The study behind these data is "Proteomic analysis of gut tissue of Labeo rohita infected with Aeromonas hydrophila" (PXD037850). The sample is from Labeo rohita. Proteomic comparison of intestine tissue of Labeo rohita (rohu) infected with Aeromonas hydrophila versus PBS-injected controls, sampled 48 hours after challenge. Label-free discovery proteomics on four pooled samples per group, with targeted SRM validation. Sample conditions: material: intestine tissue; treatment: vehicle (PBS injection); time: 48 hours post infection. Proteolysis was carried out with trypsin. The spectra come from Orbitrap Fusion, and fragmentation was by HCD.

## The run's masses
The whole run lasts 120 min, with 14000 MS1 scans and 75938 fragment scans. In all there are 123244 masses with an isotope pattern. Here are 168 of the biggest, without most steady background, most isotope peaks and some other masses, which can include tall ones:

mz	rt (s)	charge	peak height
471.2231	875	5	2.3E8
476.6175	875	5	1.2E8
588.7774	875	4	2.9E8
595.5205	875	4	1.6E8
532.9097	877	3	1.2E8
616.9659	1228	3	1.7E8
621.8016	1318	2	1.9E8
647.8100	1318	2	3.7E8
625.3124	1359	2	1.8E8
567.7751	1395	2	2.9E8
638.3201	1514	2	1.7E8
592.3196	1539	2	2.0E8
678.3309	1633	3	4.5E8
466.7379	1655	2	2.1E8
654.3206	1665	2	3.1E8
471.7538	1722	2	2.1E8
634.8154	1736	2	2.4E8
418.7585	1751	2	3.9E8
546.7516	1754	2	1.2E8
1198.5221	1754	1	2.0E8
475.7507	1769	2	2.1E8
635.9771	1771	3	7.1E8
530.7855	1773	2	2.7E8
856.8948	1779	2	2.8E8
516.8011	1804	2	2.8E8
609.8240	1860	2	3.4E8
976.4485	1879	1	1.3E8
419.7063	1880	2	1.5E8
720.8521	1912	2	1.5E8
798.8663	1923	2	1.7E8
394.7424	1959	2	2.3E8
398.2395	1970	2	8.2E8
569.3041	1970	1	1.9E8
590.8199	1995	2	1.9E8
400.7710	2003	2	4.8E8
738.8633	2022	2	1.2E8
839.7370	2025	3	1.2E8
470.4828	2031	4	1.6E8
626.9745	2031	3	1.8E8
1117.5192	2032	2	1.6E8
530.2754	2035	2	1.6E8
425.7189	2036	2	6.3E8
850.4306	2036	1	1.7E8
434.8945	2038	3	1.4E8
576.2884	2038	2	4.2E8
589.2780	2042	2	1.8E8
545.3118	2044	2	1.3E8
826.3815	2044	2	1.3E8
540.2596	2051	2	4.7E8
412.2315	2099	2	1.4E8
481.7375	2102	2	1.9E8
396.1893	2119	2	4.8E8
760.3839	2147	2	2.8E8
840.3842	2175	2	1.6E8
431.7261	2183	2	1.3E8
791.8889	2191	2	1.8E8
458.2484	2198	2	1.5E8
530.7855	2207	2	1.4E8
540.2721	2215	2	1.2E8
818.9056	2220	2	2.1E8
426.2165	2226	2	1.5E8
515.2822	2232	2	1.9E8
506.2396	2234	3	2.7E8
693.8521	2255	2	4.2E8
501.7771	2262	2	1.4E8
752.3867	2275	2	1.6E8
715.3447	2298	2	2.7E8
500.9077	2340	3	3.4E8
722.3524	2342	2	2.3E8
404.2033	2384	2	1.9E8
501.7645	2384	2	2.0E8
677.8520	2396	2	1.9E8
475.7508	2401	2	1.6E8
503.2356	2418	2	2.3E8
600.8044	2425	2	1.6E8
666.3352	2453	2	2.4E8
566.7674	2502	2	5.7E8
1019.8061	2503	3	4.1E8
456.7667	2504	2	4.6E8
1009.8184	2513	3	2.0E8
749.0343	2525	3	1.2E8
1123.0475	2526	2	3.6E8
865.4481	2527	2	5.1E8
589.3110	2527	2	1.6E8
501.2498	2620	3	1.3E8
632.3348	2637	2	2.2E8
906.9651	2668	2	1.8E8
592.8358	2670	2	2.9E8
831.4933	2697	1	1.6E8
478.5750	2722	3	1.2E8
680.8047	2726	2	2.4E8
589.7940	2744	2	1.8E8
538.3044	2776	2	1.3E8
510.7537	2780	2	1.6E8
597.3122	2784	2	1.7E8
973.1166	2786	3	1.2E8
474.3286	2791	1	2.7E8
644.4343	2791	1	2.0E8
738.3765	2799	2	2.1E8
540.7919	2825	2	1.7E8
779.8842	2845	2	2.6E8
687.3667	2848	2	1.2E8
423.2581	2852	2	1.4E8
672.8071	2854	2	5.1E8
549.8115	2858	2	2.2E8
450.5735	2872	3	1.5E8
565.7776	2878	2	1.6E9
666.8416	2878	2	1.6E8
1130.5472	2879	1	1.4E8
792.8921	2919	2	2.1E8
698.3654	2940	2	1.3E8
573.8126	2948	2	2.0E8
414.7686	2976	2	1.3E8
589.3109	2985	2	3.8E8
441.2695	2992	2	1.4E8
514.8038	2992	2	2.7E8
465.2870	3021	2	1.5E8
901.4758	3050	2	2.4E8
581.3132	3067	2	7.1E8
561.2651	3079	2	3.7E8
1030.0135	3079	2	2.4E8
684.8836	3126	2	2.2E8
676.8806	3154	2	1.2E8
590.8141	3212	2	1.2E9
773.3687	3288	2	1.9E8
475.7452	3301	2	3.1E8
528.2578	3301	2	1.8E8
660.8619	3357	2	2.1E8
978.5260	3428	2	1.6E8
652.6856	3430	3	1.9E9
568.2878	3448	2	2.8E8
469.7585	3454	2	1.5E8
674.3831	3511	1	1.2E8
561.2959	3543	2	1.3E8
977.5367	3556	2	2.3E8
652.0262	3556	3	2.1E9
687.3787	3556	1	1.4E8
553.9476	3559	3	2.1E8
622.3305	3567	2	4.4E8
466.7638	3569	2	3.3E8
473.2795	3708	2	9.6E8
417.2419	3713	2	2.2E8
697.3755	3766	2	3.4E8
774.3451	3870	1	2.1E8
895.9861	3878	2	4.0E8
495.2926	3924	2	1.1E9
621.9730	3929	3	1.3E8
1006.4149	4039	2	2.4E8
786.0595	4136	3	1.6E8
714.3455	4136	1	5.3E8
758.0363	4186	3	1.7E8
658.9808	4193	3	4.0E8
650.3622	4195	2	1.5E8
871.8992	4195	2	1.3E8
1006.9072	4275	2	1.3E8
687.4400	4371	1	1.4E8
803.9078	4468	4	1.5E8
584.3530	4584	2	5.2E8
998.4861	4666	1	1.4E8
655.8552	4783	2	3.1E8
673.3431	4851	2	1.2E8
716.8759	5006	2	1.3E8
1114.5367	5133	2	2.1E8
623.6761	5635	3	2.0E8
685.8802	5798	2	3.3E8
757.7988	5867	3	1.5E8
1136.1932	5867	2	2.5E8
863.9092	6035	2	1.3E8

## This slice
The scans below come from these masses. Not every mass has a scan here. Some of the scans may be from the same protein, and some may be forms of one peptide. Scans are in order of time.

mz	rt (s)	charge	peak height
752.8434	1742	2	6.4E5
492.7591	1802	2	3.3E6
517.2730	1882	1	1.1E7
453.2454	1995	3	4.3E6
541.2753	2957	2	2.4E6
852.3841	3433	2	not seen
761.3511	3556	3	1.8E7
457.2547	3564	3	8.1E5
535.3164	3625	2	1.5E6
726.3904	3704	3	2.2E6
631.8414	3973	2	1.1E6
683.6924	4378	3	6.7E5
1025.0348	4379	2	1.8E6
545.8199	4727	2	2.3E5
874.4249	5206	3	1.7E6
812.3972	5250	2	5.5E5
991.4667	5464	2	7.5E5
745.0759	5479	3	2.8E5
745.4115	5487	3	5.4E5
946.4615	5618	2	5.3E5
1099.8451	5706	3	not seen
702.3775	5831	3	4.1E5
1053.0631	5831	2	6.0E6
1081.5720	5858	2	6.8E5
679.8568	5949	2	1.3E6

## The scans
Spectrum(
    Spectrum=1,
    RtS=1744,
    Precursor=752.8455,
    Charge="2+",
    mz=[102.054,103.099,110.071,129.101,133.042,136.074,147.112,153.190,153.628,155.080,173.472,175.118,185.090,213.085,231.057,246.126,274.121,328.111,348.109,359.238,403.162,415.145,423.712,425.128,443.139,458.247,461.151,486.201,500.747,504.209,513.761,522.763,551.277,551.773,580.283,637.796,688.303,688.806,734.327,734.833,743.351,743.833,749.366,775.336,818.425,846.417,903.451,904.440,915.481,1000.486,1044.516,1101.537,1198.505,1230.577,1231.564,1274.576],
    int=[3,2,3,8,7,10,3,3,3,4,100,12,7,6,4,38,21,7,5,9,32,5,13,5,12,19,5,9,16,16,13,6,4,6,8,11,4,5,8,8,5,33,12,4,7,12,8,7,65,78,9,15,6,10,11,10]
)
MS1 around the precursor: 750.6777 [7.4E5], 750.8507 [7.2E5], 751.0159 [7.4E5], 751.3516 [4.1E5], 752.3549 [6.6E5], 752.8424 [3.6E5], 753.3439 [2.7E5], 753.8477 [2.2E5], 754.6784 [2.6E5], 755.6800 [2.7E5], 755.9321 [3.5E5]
Matched peaks: {"y1": 175.118, "y3": 359.238, "y7": 818.425, "y8": 915.481, "y8^2": 458.247, "y9": 1044.516, "y9^2": 522.763, "y10^2": 580.283, "y11": 1274.576, "y11^2": 637.796, "y12^2": 688.303, "b4": 461.151, "y9-H2O^2": 513.761, "b2-H2O": 213.085, "b3-H2O": 328.111, "b4-H2O": 443.139, "a1": 102.054, "precursor-H2O^2": 743.833, "y12^2 iso1": 688.806}
Possible sequences: {"ETDDEPSEKDALR": "firm"}

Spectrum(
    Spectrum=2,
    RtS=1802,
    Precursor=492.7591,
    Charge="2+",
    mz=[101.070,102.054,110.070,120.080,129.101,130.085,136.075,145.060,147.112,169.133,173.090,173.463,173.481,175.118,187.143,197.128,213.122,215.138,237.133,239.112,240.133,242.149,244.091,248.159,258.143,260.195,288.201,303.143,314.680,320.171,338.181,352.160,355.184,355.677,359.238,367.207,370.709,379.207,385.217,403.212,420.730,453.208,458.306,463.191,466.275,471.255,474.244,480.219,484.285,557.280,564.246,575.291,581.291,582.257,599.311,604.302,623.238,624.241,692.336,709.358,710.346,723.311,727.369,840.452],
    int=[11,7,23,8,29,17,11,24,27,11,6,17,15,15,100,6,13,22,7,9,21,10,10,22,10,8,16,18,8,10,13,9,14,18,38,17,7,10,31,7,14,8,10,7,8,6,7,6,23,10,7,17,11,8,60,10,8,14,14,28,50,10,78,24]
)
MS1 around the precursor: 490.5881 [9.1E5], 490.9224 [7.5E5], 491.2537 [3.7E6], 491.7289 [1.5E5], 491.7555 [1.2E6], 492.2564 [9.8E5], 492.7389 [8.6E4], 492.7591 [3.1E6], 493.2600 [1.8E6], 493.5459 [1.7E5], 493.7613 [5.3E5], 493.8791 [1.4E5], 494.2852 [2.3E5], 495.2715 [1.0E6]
Matched peaks: {"y1": 147.112, "y2": 248.159, "y3": 385.217, "y4": 484.285, "y5": 599.311, "y6": 727.369, "y7": 840.452, "y7^2": 420.730, "b1": 145.060, "b2": 258.143, "y1-H2O": 129.101, "y1-NH3": 130.085, "y3-H2O": 367.207, "y4-H2O": 466.275, "y6-H2O": 709.358, "y6-NH3": 710.346, "y6-H2O^2": 355.184, "y6-NH3^2": 355.677, "b2-H2O": 240.133, "int VH": 237.133, "int HT": 239.112, "int LQ": 242.149, "int QD": 244.091, "int VHT-H2O": 320.171, "int VHT": 338.181, "int DVH": 352.160, "int DVHT": 453.208, "int QDVH": 480.219, "imm. Q": 101.070, "imm. H": 110.070}
Possible sequences: {"[+43.0058]-TLQDVHTK": "good"}

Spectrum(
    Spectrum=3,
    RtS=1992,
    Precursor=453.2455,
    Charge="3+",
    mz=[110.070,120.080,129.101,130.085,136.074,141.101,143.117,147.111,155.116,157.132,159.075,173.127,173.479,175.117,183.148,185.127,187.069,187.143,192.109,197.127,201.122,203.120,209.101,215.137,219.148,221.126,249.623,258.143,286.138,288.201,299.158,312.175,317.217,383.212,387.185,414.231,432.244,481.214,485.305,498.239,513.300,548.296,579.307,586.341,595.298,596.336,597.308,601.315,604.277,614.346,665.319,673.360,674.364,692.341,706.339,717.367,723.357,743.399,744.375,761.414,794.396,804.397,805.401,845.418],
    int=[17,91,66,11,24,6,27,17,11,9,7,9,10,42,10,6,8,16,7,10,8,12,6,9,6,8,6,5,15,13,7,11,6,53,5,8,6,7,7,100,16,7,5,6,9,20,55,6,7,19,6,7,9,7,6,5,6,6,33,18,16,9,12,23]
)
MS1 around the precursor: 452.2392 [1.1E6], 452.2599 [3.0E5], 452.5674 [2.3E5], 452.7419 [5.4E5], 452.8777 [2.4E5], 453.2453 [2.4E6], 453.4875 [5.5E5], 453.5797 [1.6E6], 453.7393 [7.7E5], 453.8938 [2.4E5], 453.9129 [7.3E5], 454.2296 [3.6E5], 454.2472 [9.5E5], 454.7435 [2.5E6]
Matched peaks: {"y1": 175.117, "y2": 312.175, "y3": 383.212, "y3^2": 192.109, "y4": 498.239, "y4^2": 249.623, "y5": 597.308, "y5^2": 299.158, "y6": 744.375, "y7": 845.418, "b4": 414.231, "b5": 513.300, "b6": 614.346, "b7": 761.414, "y4-NH3": 481.214, "b6-H2O": 596.336, "b7-H2O": 743.399, "a5": 485.305, "int GE-CO": 159.075, "int VT-CO": 173.127, "int GE": 187.069, "int VT": 201.122, "int AH": 209.101, "int VGE": 286.138, "int GEVT": 387.185, "imm. H": 110.070, "imm. F": 120.080}
Possible sequences: {"KVGEVTFVDAHR": "firm"}

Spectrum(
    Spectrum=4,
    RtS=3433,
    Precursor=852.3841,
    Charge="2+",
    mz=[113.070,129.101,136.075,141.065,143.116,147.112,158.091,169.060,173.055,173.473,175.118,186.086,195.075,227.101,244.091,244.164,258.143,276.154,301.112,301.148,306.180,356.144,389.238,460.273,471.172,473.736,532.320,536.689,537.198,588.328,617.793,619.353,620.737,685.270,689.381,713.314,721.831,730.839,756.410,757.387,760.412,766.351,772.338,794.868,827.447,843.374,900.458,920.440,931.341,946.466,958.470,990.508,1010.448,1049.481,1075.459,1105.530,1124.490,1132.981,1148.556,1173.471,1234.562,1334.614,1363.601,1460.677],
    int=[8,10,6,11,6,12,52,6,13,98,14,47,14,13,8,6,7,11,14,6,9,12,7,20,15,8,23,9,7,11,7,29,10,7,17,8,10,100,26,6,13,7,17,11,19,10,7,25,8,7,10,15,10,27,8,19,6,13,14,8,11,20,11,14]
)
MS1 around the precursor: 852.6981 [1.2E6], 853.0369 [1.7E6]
Matched peaks: {"y1": 175.118, "y4": 532.320, "y5": 619.353, "y6": 756.410, "y7": 827.447, "y8": 990.508, "y9": 1105.530, "y10^2": 617.793, "y12": 1460.677, "y12^2": 730.839, "y13^2": 766.351, "y14^2": 794.868, "b2": 173.055, "b3": 244.091, "y1-NH3": 158.091, "y12-H2O^2": 721.831, "precursor-H2O^2": 843.374, "int PE": 227.101, "int PEE": 356.144, "int PEED": 471.172, "imm. Y": 136.075}
Possible sequences: {"DGAPEEDYAHSPFIR": "firm"}

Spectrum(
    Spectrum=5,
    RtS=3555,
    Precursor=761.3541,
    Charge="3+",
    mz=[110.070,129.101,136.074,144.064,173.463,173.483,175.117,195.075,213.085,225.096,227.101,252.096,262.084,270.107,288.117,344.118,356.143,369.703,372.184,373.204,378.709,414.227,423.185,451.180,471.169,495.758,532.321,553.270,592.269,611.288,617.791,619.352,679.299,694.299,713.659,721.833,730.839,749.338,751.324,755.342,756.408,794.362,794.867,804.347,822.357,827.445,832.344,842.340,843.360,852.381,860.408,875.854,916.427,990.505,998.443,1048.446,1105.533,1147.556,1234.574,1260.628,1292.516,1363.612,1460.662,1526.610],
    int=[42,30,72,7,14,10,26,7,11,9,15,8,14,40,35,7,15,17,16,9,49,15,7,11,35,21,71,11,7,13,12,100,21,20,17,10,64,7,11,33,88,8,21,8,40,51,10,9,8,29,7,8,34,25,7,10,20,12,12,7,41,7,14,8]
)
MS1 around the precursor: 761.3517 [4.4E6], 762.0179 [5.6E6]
Compared with scan 4, this peptide measures about 578.29 Da heavier. The peaks in common include scan 4's y6, y7, y8, y9, y10^2, y12, y12^2 and y14^2. Moved by the same mass: that scan's b2 to 751.324 (b7 here).
Matched peaks: {"y1": 175.117, "y4": 532.321, "y5": 619.352, "y6": 756.408, "y6^2": 378.709, "y7": 827.445, "y7^2": 414.227, "y8": 990.505, "y8^2": 495.758, "y9": 1105.533, "y9^2": 553.270, "y10": 1234.574, "y10^2": 617.791, "y11": 1363.612, "y12": 1460.662, "y12^2": 730.839, "y14^2": 794.867, "y15^2": 852.381, "y16^2": 916.427, "y19^3": 713.659, "b1": 144.064, "b3": 288.117, "b4": 451.180, "b6": 694.299, "b7": 751.324, "b8": 822.357, "b10": 1048.446, "b12": 1292.516, "b14": 1526.610, "b15^2": 832.344, "b16^2": 875.854, "y6-H2O^2": 369.703, "y12-H2O^2": 721.833, "b2-H2O": 213.085, "b3-H2O": 270.107, "b8-H2O": 804.347, "a4": 423.185, "a8": 794.362, "precursor-H2O^3": 755.342, "int HS": 225.096, "int PE": 227.101, "int PEE": 356.143, "int KDGA": 372.184, "int PEED": 471.169, "imm. H": 110.070, "imm. Y": 136.074}
Possible sequences: {"[+42.0106]-TSGYKDGAPEEDYAHSPFIR": "firm"}

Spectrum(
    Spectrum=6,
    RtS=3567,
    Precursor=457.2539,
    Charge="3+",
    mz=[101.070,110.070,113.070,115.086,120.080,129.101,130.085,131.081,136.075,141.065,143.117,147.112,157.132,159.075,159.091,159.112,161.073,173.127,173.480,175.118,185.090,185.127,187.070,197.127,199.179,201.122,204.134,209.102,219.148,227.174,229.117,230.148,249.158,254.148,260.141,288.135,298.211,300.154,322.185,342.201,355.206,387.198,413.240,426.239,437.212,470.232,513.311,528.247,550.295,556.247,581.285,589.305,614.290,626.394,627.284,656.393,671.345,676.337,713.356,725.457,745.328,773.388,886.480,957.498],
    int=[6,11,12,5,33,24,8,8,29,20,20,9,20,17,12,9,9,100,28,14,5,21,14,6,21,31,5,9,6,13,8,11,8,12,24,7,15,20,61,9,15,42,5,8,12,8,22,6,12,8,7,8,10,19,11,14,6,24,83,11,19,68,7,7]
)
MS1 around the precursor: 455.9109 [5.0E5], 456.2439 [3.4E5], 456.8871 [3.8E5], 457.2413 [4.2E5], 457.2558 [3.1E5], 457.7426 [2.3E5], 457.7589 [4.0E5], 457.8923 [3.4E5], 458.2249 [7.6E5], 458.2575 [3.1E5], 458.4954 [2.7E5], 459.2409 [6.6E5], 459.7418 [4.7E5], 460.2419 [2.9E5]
Matched peaks: {"y1": 147.112, "y3": 355.206, "y4": 426.239, "y5": 589.305, "y6": 676.337, "y7": 773.388, "y7^2": 387.198, "y8": 886.480, "b2": 187.070, "b3": 300.154, "b4": 413.240, "y1-H2O": 129.101, "y1-NH3": 130.085, "y2-NH3": 201.122, "a2": 159.075, "int LLA": 298.211, "int DLL": 342.201, "int PSYAH": 556.247, "int PSYAHA": 627.284, "imm. H": 110.070, "imm. Y": 136.075}
Possible sequences: {"ADLLALPSYAHAK": "firm"}

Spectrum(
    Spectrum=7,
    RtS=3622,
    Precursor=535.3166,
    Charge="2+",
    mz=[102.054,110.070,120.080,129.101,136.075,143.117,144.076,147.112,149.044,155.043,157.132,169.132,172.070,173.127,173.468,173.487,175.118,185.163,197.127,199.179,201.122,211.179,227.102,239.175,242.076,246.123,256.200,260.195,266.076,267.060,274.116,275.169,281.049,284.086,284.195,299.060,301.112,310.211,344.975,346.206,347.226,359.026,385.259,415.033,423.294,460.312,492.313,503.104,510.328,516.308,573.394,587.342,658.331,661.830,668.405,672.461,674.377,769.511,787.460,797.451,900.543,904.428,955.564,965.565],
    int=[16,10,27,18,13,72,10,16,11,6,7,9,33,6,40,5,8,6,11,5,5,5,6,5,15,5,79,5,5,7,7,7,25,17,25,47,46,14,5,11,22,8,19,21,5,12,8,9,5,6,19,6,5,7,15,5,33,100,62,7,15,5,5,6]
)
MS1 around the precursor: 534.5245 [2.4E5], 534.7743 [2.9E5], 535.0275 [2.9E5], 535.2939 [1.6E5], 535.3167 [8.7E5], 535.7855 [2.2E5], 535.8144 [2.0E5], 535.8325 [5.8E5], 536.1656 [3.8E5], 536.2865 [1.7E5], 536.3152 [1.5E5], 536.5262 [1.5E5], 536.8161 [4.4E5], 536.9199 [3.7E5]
Matched peaks: {"y1": 147.112, "y2": 260.195, "y3": 347.226, "y4": 460.312, "y5": 573.394, "y6": 672.461, "y7": 769.511, "y7^2": 385.259, "b2": 172.070, "b3": 301.112, "y1-H2O": 129.101, "b2-NH3": 155.043, "b3-NH3": 284.086, "a2": 144.076, "int PVL": 310.211, "int PVLI": 423.294, "int PVLIS": 510.328, "imm. E": 102.054}
Possible sequences: {"NGEPVLISLK": "firm"}

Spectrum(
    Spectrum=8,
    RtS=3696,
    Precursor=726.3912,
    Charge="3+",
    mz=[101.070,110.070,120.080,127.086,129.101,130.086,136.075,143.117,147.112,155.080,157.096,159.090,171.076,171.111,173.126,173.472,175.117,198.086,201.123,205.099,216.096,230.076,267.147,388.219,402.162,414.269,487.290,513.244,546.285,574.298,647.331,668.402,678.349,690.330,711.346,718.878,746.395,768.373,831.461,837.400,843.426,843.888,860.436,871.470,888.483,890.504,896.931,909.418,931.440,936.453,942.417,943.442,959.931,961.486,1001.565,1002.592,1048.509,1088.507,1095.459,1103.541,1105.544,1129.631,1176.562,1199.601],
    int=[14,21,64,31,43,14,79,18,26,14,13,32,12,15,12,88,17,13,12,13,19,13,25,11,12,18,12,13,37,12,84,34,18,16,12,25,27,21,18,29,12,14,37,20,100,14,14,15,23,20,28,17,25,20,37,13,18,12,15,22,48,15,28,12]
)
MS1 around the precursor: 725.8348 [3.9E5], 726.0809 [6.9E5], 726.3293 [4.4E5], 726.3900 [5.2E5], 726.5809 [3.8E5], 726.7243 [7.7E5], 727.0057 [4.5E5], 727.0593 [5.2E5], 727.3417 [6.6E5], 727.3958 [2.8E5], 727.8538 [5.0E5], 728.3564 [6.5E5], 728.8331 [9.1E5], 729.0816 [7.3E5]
Matched peaks: {"y1": 147.112, "y5": 546.285, "y6": 647.331, "y7": 746.395, "y8": 860.436, "y9": 961.486, "y10": 1048.509, "y11": 1105.544, "y12": 1176.562, "b7": 668.402, "b8": 831.461, "b9": 888.483, "b10": 1001.565, "b12": 1129.631, "y1-H2O": 129.101, "y1-NH3": 130.086, "y8-NH3": 843.426, "y11-NH3": 1088.507, "b3-H2O^2": 120.080, "b9-NH3": 871.470, "int GI-CO": 143.117, "int GI": 171.111, "int VT-CO": 173.126, "int TN-H2O": 198.086, "int VT": 201.123, "int TN": 216.096, "imm. Q": 101.070, "imm. Y": 136.075}
Possible sequences: {"KAGIANLYGIAGSTNVTGDQVK": "firm"}

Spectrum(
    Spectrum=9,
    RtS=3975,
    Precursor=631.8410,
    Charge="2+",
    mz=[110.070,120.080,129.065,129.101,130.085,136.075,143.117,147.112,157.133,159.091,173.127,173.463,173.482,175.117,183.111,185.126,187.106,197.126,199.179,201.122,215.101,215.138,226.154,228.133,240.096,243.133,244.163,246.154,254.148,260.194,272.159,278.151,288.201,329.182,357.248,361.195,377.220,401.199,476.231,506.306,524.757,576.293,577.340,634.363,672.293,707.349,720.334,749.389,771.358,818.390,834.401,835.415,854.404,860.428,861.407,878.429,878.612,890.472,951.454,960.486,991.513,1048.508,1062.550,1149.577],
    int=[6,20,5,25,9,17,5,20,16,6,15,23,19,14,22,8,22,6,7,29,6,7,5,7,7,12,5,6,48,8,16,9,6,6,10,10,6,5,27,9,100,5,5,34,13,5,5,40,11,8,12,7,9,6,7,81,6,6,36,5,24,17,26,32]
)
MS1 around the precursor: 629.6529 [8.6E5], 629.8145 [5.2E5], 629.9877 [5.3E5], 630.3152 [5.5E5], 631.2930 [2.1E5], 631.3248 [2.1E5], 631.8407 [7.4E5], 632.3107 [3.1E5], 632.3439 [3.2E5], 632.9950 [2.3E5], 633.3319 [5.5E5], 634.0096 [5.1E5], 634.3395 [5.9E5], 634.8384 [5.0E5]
Matched peaks: {"y1": 175.117, "y2": 246.154, "y4": 506.306, "y5": 577.340, "y6": 634.363, "y7": 749.389, "y8": 878.429, "y9": 991.513, "y10": 1062.550, "y11": 1149.577, "b2": 201.122, "b3": 272.159, "y8-NH3": 861.407, "b2-H2O": 183.111, "b3-H2O": 254.148, "a2": 173.127, "a3": 244.163, "int GA": 129.065, "int AI-CO": 157.133, "int AI": 185.126, "int IE-CO": 215.138, "int IE": 243.133, "int SAIE": 401.199, "imm. F": 120.080}
Possible sequences: {"ISAIEDGAFLAR": "firm"}

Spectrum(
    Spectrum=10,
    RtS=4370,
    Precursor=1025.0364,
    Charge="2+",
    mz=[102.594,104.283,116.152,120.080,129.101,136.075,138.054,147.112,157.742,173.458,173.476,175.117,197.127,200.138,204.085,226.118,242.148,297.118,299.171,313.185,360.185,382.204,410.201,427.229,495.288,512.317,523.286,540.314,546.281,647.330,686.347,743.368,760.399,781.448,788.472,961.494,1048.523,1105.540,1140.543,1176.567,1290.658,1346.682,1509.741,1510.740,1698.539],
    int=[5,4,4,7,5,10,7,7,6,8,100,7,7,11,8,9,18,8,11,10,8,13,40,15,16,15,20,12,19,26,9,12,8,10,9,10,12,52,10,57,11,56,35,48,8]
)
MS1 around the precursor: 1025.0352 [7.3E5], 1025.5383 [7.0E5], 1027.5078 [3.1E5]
Against scan 8, the neutral mass is about 128.09 Da lighter. The peaks in common include scan 8's y1, y5, y6, y9, y10, y11 and y12. Moved by the same mass: that scan's b7 to 540.314 (b6 here), b9 to 760.399 (b8 here).
Matched peaks: {"y1": 147.112, "y5": 546.281, "y6": 647.330, "y9": 961.494, "y10": 1048.523, "y11": 1105.540, "y12": 1176.567, "y14": 1346.682, "y15": 1509.741, "b3": 242.148, "b4": 313.185, "b5": 427.229, "b6": 540.314, "b8": 760.399, "y1-H2O": 129.101, "b5-NH3": 410.201, "b6-NH3": 523.286, "b7-NH3": 686.347, "b8-NH3": 743.368, "a6": 512.317, "int IAN": 299.171, "imm. Y": 136.075, "y15 iso1": 1510.740}
Possible sequences: {"AGIANLYGIAGSTNVTGDQVK": "firm"}

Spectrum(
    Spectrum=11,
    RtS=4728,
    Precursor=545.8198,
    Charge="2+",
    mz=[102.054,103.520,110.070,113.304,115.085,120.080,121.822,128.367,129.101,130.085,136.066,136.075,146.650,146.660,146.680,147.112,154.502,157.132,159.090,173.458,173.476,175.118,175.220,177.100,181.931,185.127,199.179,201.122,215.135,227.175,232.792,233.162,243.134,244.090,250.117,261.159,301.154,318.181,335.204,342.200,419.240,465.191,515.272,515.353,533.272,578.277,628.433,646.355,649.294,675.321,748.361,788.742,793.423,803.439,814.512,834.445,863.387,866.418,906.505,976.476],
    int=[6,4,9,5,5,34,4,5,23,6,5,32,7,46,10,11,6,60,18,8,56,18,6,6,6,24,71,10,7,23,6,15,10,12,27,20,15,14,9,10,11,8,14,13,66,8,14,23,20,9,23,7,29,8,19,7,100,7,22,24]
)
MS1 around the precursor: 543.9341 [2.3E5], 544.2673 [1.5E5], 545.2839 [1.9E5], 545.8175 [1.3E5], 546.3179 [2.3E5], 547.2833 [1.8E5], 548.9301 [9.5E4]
Matched peaks: {"y1": 147.112, "y5": 533.272, "y6": 646.355, "y7": 793.423, "y8": 906.505, "b2": 185.127, "y1-H2O": 129.101, "y1-NH3": 130.085, "y2-NH3": 201.122, "a2": 157.132, "imm. F": 120.080}
Possible sequences: {"AILFLPMSAK": "good"}
Likely interfering peptide: LLDVDDLMR/2 at m/z 545.29, with y1 175.118, b2 227.175, b3 342.200, y3 419.240, y5 649.294, y6 748.361, y7 863.387, y8 976.476

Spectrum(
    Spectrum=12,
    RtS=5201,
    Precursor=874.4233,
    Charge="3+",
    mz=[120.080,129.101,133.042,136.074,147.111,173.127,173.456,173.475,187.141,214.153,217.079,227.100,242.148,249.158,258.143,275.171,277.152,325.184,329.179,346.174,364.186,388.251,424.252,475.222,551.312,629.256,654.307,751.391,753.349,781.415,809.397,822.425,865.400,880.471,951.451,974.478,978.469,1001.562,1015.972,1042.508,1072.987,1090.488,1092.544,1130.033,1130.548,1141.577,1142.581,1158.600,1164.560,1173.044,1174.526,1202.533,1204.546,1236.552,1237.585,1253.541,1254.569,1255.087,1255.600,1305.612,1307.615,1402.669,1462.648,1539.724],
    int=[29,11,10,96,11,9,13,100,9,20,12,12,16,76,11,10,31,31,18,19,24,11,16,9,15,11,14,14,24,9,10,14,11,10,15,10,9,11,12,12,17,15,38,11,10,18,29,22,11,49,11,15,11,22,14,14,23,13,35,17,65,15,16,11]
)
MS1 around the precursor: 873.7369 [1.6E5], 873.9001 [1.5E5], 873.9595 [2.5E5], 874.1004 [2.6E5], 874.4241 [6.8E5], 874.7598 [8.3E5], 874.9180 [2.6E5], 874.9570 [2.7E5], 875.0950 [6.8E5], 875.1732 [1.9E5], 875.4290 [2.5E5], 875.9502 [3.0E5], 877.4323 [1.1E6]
Matched peaks: {"y1": 147.111, "y2": 275.171, "y3": 388.251, "y4": 551.312, "y6": 781.415, "y7": 880.471, "y9": 1092.544, "y10": 1255.600, "y11": 1402.669, "y12": 1539.724, "y16^2": 951.451, "y17^2": 1015.972, "y18^2": 1072.987, "y20^2": 1173.044, "y21^2": 1254.569, "b2": 277.152, "b3": 364.186, "y1-H2O": 129.101, "y2-NH3": 258.143, "y8-NH3": 978.469, "y10-H2O": 1237.585, "y20-NH3^2": 1164.560, "b3-H2O": 346.174, "b11-NH3": 1202.533, "a2": 249.158, "int LQ-CO": 214.153, "int LQ": 242.148, "imm. F": 120.080, "imm. Y": 136.074}
Possible sequences: {"IYSLNEGYAAHFYPDVTEYLQK": "firm"}

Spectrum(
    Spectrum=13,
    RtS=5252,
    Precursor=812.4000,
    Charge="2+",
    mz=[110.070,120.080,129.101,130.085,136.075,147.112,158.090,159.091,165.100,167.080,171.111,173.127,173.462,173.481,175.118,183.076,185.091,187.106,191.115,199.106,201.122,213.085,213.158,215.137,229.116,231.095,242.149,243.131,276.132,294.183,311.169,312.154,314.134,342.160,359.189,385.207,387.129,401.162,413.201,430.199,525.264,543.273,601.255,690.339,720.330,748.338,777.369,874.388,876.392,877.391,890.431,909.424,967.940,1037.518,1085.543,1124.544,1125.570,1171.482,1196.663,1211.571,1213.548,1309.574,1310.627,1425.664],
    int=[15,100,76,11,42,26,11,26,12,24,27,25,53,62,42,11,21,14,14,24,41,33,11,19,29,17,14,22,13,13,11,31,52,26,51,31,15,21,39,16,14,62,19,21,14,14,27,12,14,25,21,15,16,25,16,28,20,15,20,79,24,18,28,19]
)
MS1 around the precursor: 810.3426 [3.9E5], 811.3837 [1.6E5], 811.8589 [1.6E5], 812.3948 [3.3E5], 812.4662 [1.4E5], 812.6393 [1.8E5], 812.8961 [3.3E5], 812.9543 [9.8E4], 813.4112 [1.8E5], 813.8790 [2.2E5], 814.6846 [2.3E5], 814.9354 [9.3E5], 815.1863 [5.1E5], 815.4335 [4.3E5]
Matched peaks: {"y1": 147.112, "y3": 359.189, "y5": 543.273, "y6": 690.339, "y7": 777.369, "y9": 1037.518, "y10": 1124.544, "y11": 1211.571, "y12": 1310.627, "y13": 1425.664, "b2": 199.106, "b3": 314.134, "b4": 413.201, "y1-H2O": 129.101, "y1-NH3": 130.085, "y3-NH3": 342.160, "y5-H2O": 525.264, "a2": 171.111, "a4": 385.207, "int PDV": 312.154, "imm. F": 120.080}
Possible sequences: {"TPDVSSFLSFPSPDK": "firm"}

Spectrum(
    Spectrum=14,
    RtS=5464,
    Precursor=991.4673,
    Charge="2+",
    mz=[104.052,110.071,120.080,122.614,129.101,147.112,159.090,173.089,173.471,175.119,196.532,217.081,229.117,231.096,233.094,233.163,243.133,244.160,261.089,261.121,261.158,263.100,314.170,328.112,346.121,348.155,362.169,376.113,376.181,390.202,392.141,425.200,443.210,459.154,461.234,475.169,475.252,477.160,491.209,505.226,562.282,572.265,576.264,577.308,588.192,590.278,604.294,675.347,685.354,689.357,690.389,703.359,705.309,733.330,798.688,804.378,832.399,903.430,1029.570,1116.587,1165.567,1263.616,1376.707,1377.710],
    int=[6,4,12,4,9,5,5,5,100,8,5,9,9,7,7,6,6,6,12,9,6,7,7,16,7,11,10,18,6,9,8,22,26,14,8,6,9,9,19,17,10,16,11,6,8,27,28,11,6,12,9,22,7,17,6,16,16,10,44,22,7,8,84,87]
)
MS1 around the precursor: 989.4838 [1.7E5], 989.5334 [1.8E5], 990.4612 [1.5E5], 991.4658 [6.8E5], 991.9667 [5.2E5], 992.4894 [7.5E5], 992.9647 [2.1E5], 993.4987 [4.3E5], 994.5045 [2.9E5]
Matched peaks: {"y1": 175.119, "y5": 577.308, "y6": 690.389, "y9": 1029.570, "y10": 1116.587, "y12": 1376.707, "b2": 261.089, "b3": 376.113, "b4": 477.160, "b4-H2O": 459.154, "b5-H2O": 588.192, "a2": 233.094, "int EDT-H2O": 328.112, "int EDT": 346.121, "int PYS": 348.155, "int TEPY": 491.209, "imm. M": 104.052, "y12 iso1": 1377.710}
Possible sequences: {"MEDTEPYSPELLSAMIR": "firm"}

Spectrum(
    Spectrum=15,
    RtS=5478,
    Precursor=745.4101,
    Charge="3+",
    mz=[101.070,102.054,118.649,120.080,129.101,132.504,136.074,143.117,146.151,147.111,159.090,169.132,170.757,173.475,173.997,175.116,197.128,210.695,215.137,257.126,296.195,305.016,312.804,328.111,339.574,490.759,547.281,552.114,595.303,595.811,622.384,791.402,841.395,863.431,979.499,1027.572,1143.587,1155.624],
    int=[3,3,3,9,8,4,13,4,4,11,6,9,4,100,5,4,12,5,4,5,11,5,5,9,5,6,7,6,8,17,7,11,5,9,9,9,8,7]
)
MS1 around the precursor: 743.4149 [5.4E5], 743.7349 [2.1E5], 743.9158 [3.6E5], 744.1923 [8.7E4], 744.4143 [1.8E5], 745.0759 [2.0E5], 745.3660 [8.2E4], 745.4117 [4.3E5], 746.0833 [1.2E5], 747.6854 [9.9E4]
Matched peaks: {"y1": 147.111, "y5": 622.384, "y8": 1027.572, "y9": 1155.624, "y13^2": 791.402, "y15^2": 863.431, "b2": 197.128, "b3": 296.195, "b10": 979.499, "y1-H2O": 129.101, "a2": 169.132, "int PDD": 328.111, "imm. Q": 101.070, "imm. E": 102.054, "imm. F": 120.080, "imm. Y": 136.074}
Possible sequences: {"VPVVLGSPDDVQEYISIFKK isolated at M+1": "good"}

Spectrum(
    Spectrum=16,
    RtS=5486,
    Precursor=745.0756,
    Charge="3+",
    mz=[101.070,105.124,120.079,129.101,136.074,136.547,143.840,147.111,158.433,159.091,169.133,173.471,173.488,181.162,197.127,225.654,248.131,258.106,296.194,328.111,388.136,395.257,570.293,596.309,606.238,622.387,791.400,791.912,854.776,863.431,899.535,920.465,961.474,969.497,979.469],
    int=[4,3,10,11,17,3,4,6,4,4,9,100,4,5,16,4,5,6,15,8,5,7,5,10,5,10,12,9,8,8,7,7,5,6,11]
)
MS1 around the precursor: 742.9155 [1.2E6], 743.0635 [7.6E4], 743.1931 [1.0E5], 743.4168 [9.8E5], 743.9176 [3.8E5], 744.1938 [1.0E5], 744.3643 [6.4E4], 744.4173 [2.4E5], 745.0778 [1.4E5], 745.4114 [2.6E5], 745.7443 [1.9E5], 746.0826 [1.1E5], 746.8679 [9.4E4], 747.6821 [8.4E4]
Matched peaks: {"y1": 147.111, "y5": 622.387, "y13^2": 791.400, "y15^2": 863.431, "y17^2": 969.497, "b2": 197.127, "b3": 296.194, "b4": 395.257, "y1-H2O": 129.101, "a2": 169.133, "int PDD": 328.111, "imm. Q": 101.070, "imm. F": 120.079, "imm. Y": 136.074}
Possible sequences: {"VPVVLGSPDDVQEYISIFKK": "good"}

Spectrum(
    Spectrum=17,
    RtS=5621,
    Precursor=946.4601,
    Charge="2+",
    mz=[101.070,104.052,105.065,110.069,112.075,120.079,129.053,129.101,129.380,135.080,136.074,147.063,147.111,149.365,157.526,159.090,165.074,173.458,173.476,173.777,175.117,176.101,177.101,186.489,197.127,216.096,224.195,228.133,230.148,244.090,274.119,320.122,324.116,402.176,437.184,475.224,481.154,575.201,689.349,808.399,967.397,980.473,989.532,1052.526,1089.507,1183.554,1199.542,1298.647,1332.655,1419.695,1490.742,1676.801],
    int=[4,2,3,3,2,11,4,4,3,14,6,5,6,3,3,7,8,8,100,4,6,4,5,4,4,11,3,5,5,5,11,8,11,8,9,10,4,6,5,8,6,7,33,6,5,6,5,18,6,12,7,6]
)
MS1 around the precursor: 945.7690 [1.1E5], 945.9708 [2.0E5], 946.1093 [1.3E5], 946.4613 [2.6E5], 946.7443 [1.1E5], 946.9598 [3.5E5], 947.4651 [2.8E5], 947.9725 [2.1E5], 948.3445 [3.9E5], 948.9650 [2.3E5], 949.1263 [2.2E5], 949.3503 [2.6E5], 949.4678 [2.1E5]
Matched peaks: {"y1": 175.117, "y8": 989.532, "y11": 1332.655, "y12": 1419.695, "y13": 1490.742, "y14": 1676.801, "b2": 216.096, "b3": 402.176, "imm. Q": 101.070, "imm. F": 120.079, "imm. W": 159.090}
Possible sequences: {"SQWASDDIPEFLNTIR": "good"}

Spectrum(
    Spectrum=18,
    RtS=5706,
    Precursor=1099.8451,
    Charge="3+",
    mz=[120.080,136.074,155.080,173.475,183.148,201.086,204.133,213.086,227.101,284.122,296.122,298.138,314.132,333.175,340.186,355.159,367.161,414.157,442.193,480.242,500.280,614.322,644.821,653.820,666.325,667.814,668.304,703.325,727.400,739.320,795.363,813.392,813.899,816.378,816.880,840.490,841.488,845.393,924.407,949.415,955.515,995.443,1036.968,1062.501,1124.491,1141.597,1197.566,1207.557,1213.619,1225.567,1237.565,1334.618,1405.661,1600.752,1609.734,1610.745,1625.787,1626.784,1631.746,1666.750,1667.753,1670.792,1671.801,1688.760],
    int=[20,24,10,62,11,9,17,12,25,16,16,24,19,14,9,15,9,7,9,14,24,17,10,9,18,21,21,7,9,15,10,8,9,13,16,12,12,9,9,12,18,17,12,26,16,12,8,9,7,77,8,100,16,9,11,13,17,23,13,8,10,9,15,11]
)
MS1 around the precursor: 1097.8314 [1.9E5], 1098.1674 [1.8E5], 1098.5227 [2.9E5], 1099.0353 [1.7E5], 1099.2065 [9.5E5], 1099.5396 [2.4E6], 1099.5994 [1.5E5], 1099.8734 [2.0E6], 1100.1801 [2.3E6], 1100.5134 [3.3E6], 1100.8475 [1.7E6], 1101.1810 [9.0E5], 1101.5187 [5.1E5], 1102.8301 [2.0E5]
Matched peaks: {"y2": 204.133, "y3": 333.175, "y4": 480.242, "y5": 666.325, "y6": 795.363, "y7": 924.407, "y8": 995.443, "y9": 1124.491, "y10": 1237.565, "y11": 1334.618, "y11^2": 667.814, "y12": 1405.661, "y12^2": 703.325, "y14": 1631.746, "y14^2": 816.378, "y15": 1688.760, "y19^2": 1036.968, "b8": 949.415, "b9": 1062.501, "b10": 1225.567, "b14": 1609.734, "b15": 1666.750, "b3-NH3": 314.132, "b10-H2O": 1207.557, "a10": 1197.566, "int GP": 155.080, "int EA": 201.086, "int PD": 213.086, "int PE": 227.101, "int GPE": 284.122, "int PEA": 298.138, "int PLE": 340.186, "int AGPE": 355.159, "int PDTAG": 442.193, "imm. F": 120.080, "imm. Y": 136.074, "y14^2 iso1": 816.880, "b14 iso1": 1610.745, "b15 iso1": 1667.753}
Possible sequences: {"KSDLFQDDLYPDTAGPEAPLEAEEWFEGK": "firm"}
Likely interfering peptide: LRQEIEGAGSYTFFAPSNDAWDLLNPEVR/3 at m/z 1099.21, with y4 500.280, y5 614.322, y6 727.400, y7 840.490, y8 955.515, y9 1141.597, y14 1625.787

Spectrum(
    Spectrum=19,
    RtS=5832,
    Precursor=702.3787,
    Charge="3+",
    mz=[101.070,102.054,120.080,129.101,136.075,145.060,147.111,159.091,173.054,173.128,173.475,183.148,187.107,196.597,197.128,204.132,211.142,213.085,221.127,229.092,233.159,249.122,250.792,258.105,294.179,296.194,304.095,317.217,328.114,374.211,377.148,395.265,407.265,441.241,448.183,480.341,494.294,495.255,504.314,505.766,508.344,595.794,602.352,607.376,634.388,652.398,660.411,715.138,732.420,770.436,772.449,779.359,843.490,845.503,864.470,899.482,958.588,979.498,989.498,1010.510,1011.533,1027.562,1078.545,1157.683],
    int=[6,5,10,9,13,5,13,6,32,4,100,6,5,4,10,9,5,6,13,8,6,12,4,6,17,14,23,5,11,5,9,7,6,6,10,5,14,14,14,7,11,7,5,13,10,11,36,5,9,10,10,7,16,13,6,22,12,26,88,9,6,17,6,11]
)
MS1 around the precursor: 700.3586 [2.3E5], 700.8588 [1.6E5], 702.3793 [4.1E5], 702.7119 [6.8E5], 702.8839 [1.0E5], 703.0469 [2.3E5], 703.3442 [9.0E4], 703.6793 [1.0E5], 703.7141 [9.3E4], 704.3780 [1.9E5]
Relative to scan 16, the neutral mass is about 128.09 Da lighter. Recurring here: that scan's b2, b3, b4 and y1. Moved by the same mass: that scan's y5 to 494.294 (y4 here).
Matched peaks: {"y1": 147.111, "y2": 294.179, "y3": 407.265, "y3^2": 204.132, "y4": 494.294, "y5": 607.376, "y6": 770.436, "y7": 899.482, "b2": 197.128, "b3": 296.194, "b4": 395.265, "b5": 508.344, "b7": 652.398, "b9": 864.470, "b10": 979.498, "y1-H2O": 129.101, "y7-H2O^2": 441.241, "y8-NH3": 1010.510, "y8-NH3^2": 505.766, "b7-H2O": 634.388, "int PDD": 328.114, "imm. Q": 101.070, "imm. E": 102.054, "imm. F": 120.080, "imm. Y": 136.075}
Possible sequences: {"VPVVLGSPDDVQEYISIFK": "firm"}

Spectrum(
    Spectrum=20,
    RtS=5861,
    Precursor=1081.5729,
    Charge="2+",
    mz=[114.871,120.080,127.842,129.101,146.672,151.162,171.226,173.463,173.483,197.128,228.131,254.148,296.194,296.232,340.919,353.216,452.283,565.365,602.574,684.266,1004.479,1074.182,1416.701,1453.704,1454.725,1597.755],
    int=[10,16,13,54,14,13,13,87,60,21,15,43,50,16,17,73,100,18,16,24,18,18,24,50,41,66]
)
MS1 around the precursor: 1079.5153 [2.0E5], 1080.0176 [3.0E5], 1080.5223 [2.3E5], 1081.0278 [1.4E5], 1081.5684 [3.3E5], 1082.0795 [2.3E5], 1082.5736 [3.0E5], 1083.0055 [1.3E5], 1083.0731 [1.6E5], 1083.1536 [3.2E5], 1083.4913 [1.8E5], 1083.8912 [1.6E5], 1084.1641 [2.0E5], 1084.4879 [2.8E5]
Matched peaks: {"y12": 1453.704, "y14": 1597.755, "b2": 254.148, "b3": 353.216, "b4": 452.283, "b5": 565.365, "a1": 129.101, "int PV": 197.128, "int VQ": 228.131, "int PVV": 296.194, "imm. F": 120.080}
Possible sequences: {"[+57.0215]-VPVVLGSPDDVQEYISIFK": "speculative"}

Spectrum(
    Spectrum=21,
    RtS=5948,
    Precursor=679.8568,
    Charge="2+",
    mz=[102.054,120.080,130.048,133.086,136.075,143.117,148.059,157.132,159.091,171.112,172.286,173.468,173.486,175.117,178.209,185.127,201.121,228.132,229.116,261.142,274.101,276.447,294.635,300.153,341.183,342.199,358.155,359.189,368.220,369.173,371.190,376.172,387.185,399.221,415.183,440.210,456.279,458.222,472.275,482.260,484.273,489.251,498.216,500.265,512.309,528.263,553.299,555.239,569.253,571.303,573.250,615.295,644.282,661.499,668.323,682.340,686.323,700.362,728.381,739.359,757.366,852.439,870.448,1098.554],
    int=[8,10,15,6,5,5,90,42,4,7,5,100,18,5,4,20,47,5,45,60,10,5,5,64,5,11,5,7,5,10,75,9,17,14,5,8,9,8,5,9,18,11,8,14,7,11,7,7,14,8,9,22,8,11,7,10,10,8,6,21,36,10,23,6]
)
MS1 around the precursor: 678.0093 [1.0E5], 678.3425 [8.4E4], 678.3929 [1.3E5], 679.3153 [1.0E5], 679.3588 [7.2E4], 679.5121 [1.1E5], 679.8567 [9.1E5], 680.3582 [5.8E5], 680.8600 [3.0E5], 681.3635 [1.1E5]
Matched peaks: {"y1": 148.059, "y2": 261.142, "y3": 376.172, "y4": 489.251, "b2": 185.127, "b3": 300.153, "b4": 371.190, "b5": 484.273, "b6": 571.303, "b8": 757.366, "b9": 870.448, "b11": 1098.554, "y1-H2O": 130.048, "y3-H2O": 358.155, "b6-H2O": 553.299, "b7-H2O": 682.340, "b8-H2O": 739.359, "b9-H2O": 852.439, "a2": 157.132, "a5": 456.279, "int GI-CO": 143.117, "int GI": 171.112, "int LS": 201.121, "int ID": 229.116, "int SEG": 274.101, "int ILD": 342.199, "int DALS": 387.185, "int GILD": 399.221, "imm. E": 102.054}
Possible sequences: {"AIDALSEGILDLE": "firm"}

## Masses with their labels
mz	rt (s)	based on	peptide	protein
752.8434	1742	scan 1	ETDDEPSEKDALR	fructose-bisphosphatase (A0A498N7A4)
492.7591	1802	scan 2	[+43.0058]-TLQDVHTK	Hepatocyte growth factor receptor (A0A498MD85)
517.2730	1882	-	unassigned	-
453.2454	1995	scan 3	KVGEVTFVDAHR	Serine/arginine-rich splicing factor 5 (A0A498LYQ7)
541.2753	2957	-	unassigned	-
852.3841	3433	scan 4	DGAPEEDYAHSPFIR	Hepatocyte growth factor receptor (A0A498MD85)
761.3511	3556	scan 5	[+42.0106]-TSGYKDGAPEEDYAHSPFIR	Hepatocyte growth factor receptor (A0A498MD85)
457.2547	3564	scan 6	ADLLALPSYAHAK	Double-stranded RNA-specific adenosine deaminase (A0ABQ8LXD3)
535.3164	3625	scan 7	NGEPVLISLK	Coronin (A0A498NGB7)
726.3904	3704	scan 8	KAGIANLYGIAGSTNVTGDQVK	fructose-bisphosphatase (A0A498N7A4)
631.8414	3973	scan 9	ISAIEDGAFLAR	fructose-bisphosphatase (A0A498N7A4)
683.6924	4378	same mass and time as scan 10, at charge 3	AGIANLYGIAGSTNVTGDQVK	fructose-bisphosphatase (A0A498N7A4)
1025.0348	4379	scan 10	AGIANLYGIAGSTNVTGDQVK	fructose-bisphosphatase (A0A498N7A4)
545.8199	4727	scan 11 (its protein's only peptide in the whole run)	AILFLPMSAK	Fibroblast growth factor (A0ABQ8M191) (rests on one peptide)
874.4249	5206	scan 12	IYSLNEGYAAHFYPDVTEYLQK	fructose-bisphosphatase (A0A498N7A4)
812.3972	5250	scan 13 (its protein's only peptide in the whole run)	TPDVSSFLSFPSPDK	Ran GTPase-activating protein 1 (A0ABQ8MVN2) (rests on one peptide)
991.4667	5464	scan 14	MEDTEPYSPELLSAMIR	Guanine nucleotide-binding G(O) subunit alpha isoform X2 (A0A498MD95)
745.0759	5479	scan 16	VPVVLGSPDDVQEYISIFKK	a variant or close relative of fructose-bisphosphatase (A0A498N7A4)
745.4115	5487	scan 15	VPVVLGSPDDVQEYISIFKK isolated at M+1	a variant or close relative of fructose-bisphosphatase (A0A498N7A4)
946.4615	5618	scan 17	SQWASDDIPEFLNTIR	Double-stranded RNA-specific adenosine deaminase (A0ABQ8LXD3)
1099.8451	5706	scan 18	KSDLFQDDLYPDTAGPEAPLEAEEWFEGK	Coronin (A0A498NGB7)
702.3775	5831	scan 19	VPVVLGSPDDVQEYISIFK	a variant or close relative of fructose-bisphosphatase (A0A498N7A4)
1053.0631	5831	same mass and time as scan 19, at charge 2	VPVVLGSPDDVQEYISIFK	a variant or close relative of fructose-bisphosphatase (A0A498N7A4)
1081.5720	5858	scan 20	[+57.0215]-VPVVLGSPDDVQEYISIFK (only a guess)	a variant or close relative of fructose-bisphosphatase (A0A498N7A4), if the peptide is right
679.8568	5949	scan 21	AIDALSEGILDLE	fructose-bisphosphatase (A0A498N7A4)

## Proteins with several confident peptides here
- Scans 1, 8, 9, 10, 12, 15, 16, 19 and 21: 8 peptides of fructose-bisphosphatase (ROHU_005286, A0A498N7A4) or of its close relatives. Scan 20 may belong here too.
- Scans 2, 4 and 5: 3 peptides of Hepatocyte growth factor receptor (ROHU_007434, A0A498MD85). These scans cover residues 2-21 and 43-50 of its 2130 residues.
- Scans 6 and 17: 2 peptides of Double-stranded RNA-specific adenosine deaminase (H4Q32_017646, A0ABQ8LXD3). These scans cover residues 696-711 and 1407-1419 of its 1500 residues.
- Scans 7 and 18: 2 peptides of Coronin (ROHU_036217, A0A498NGB7). These scans cover residues 1315-1353 of its 1449 residues.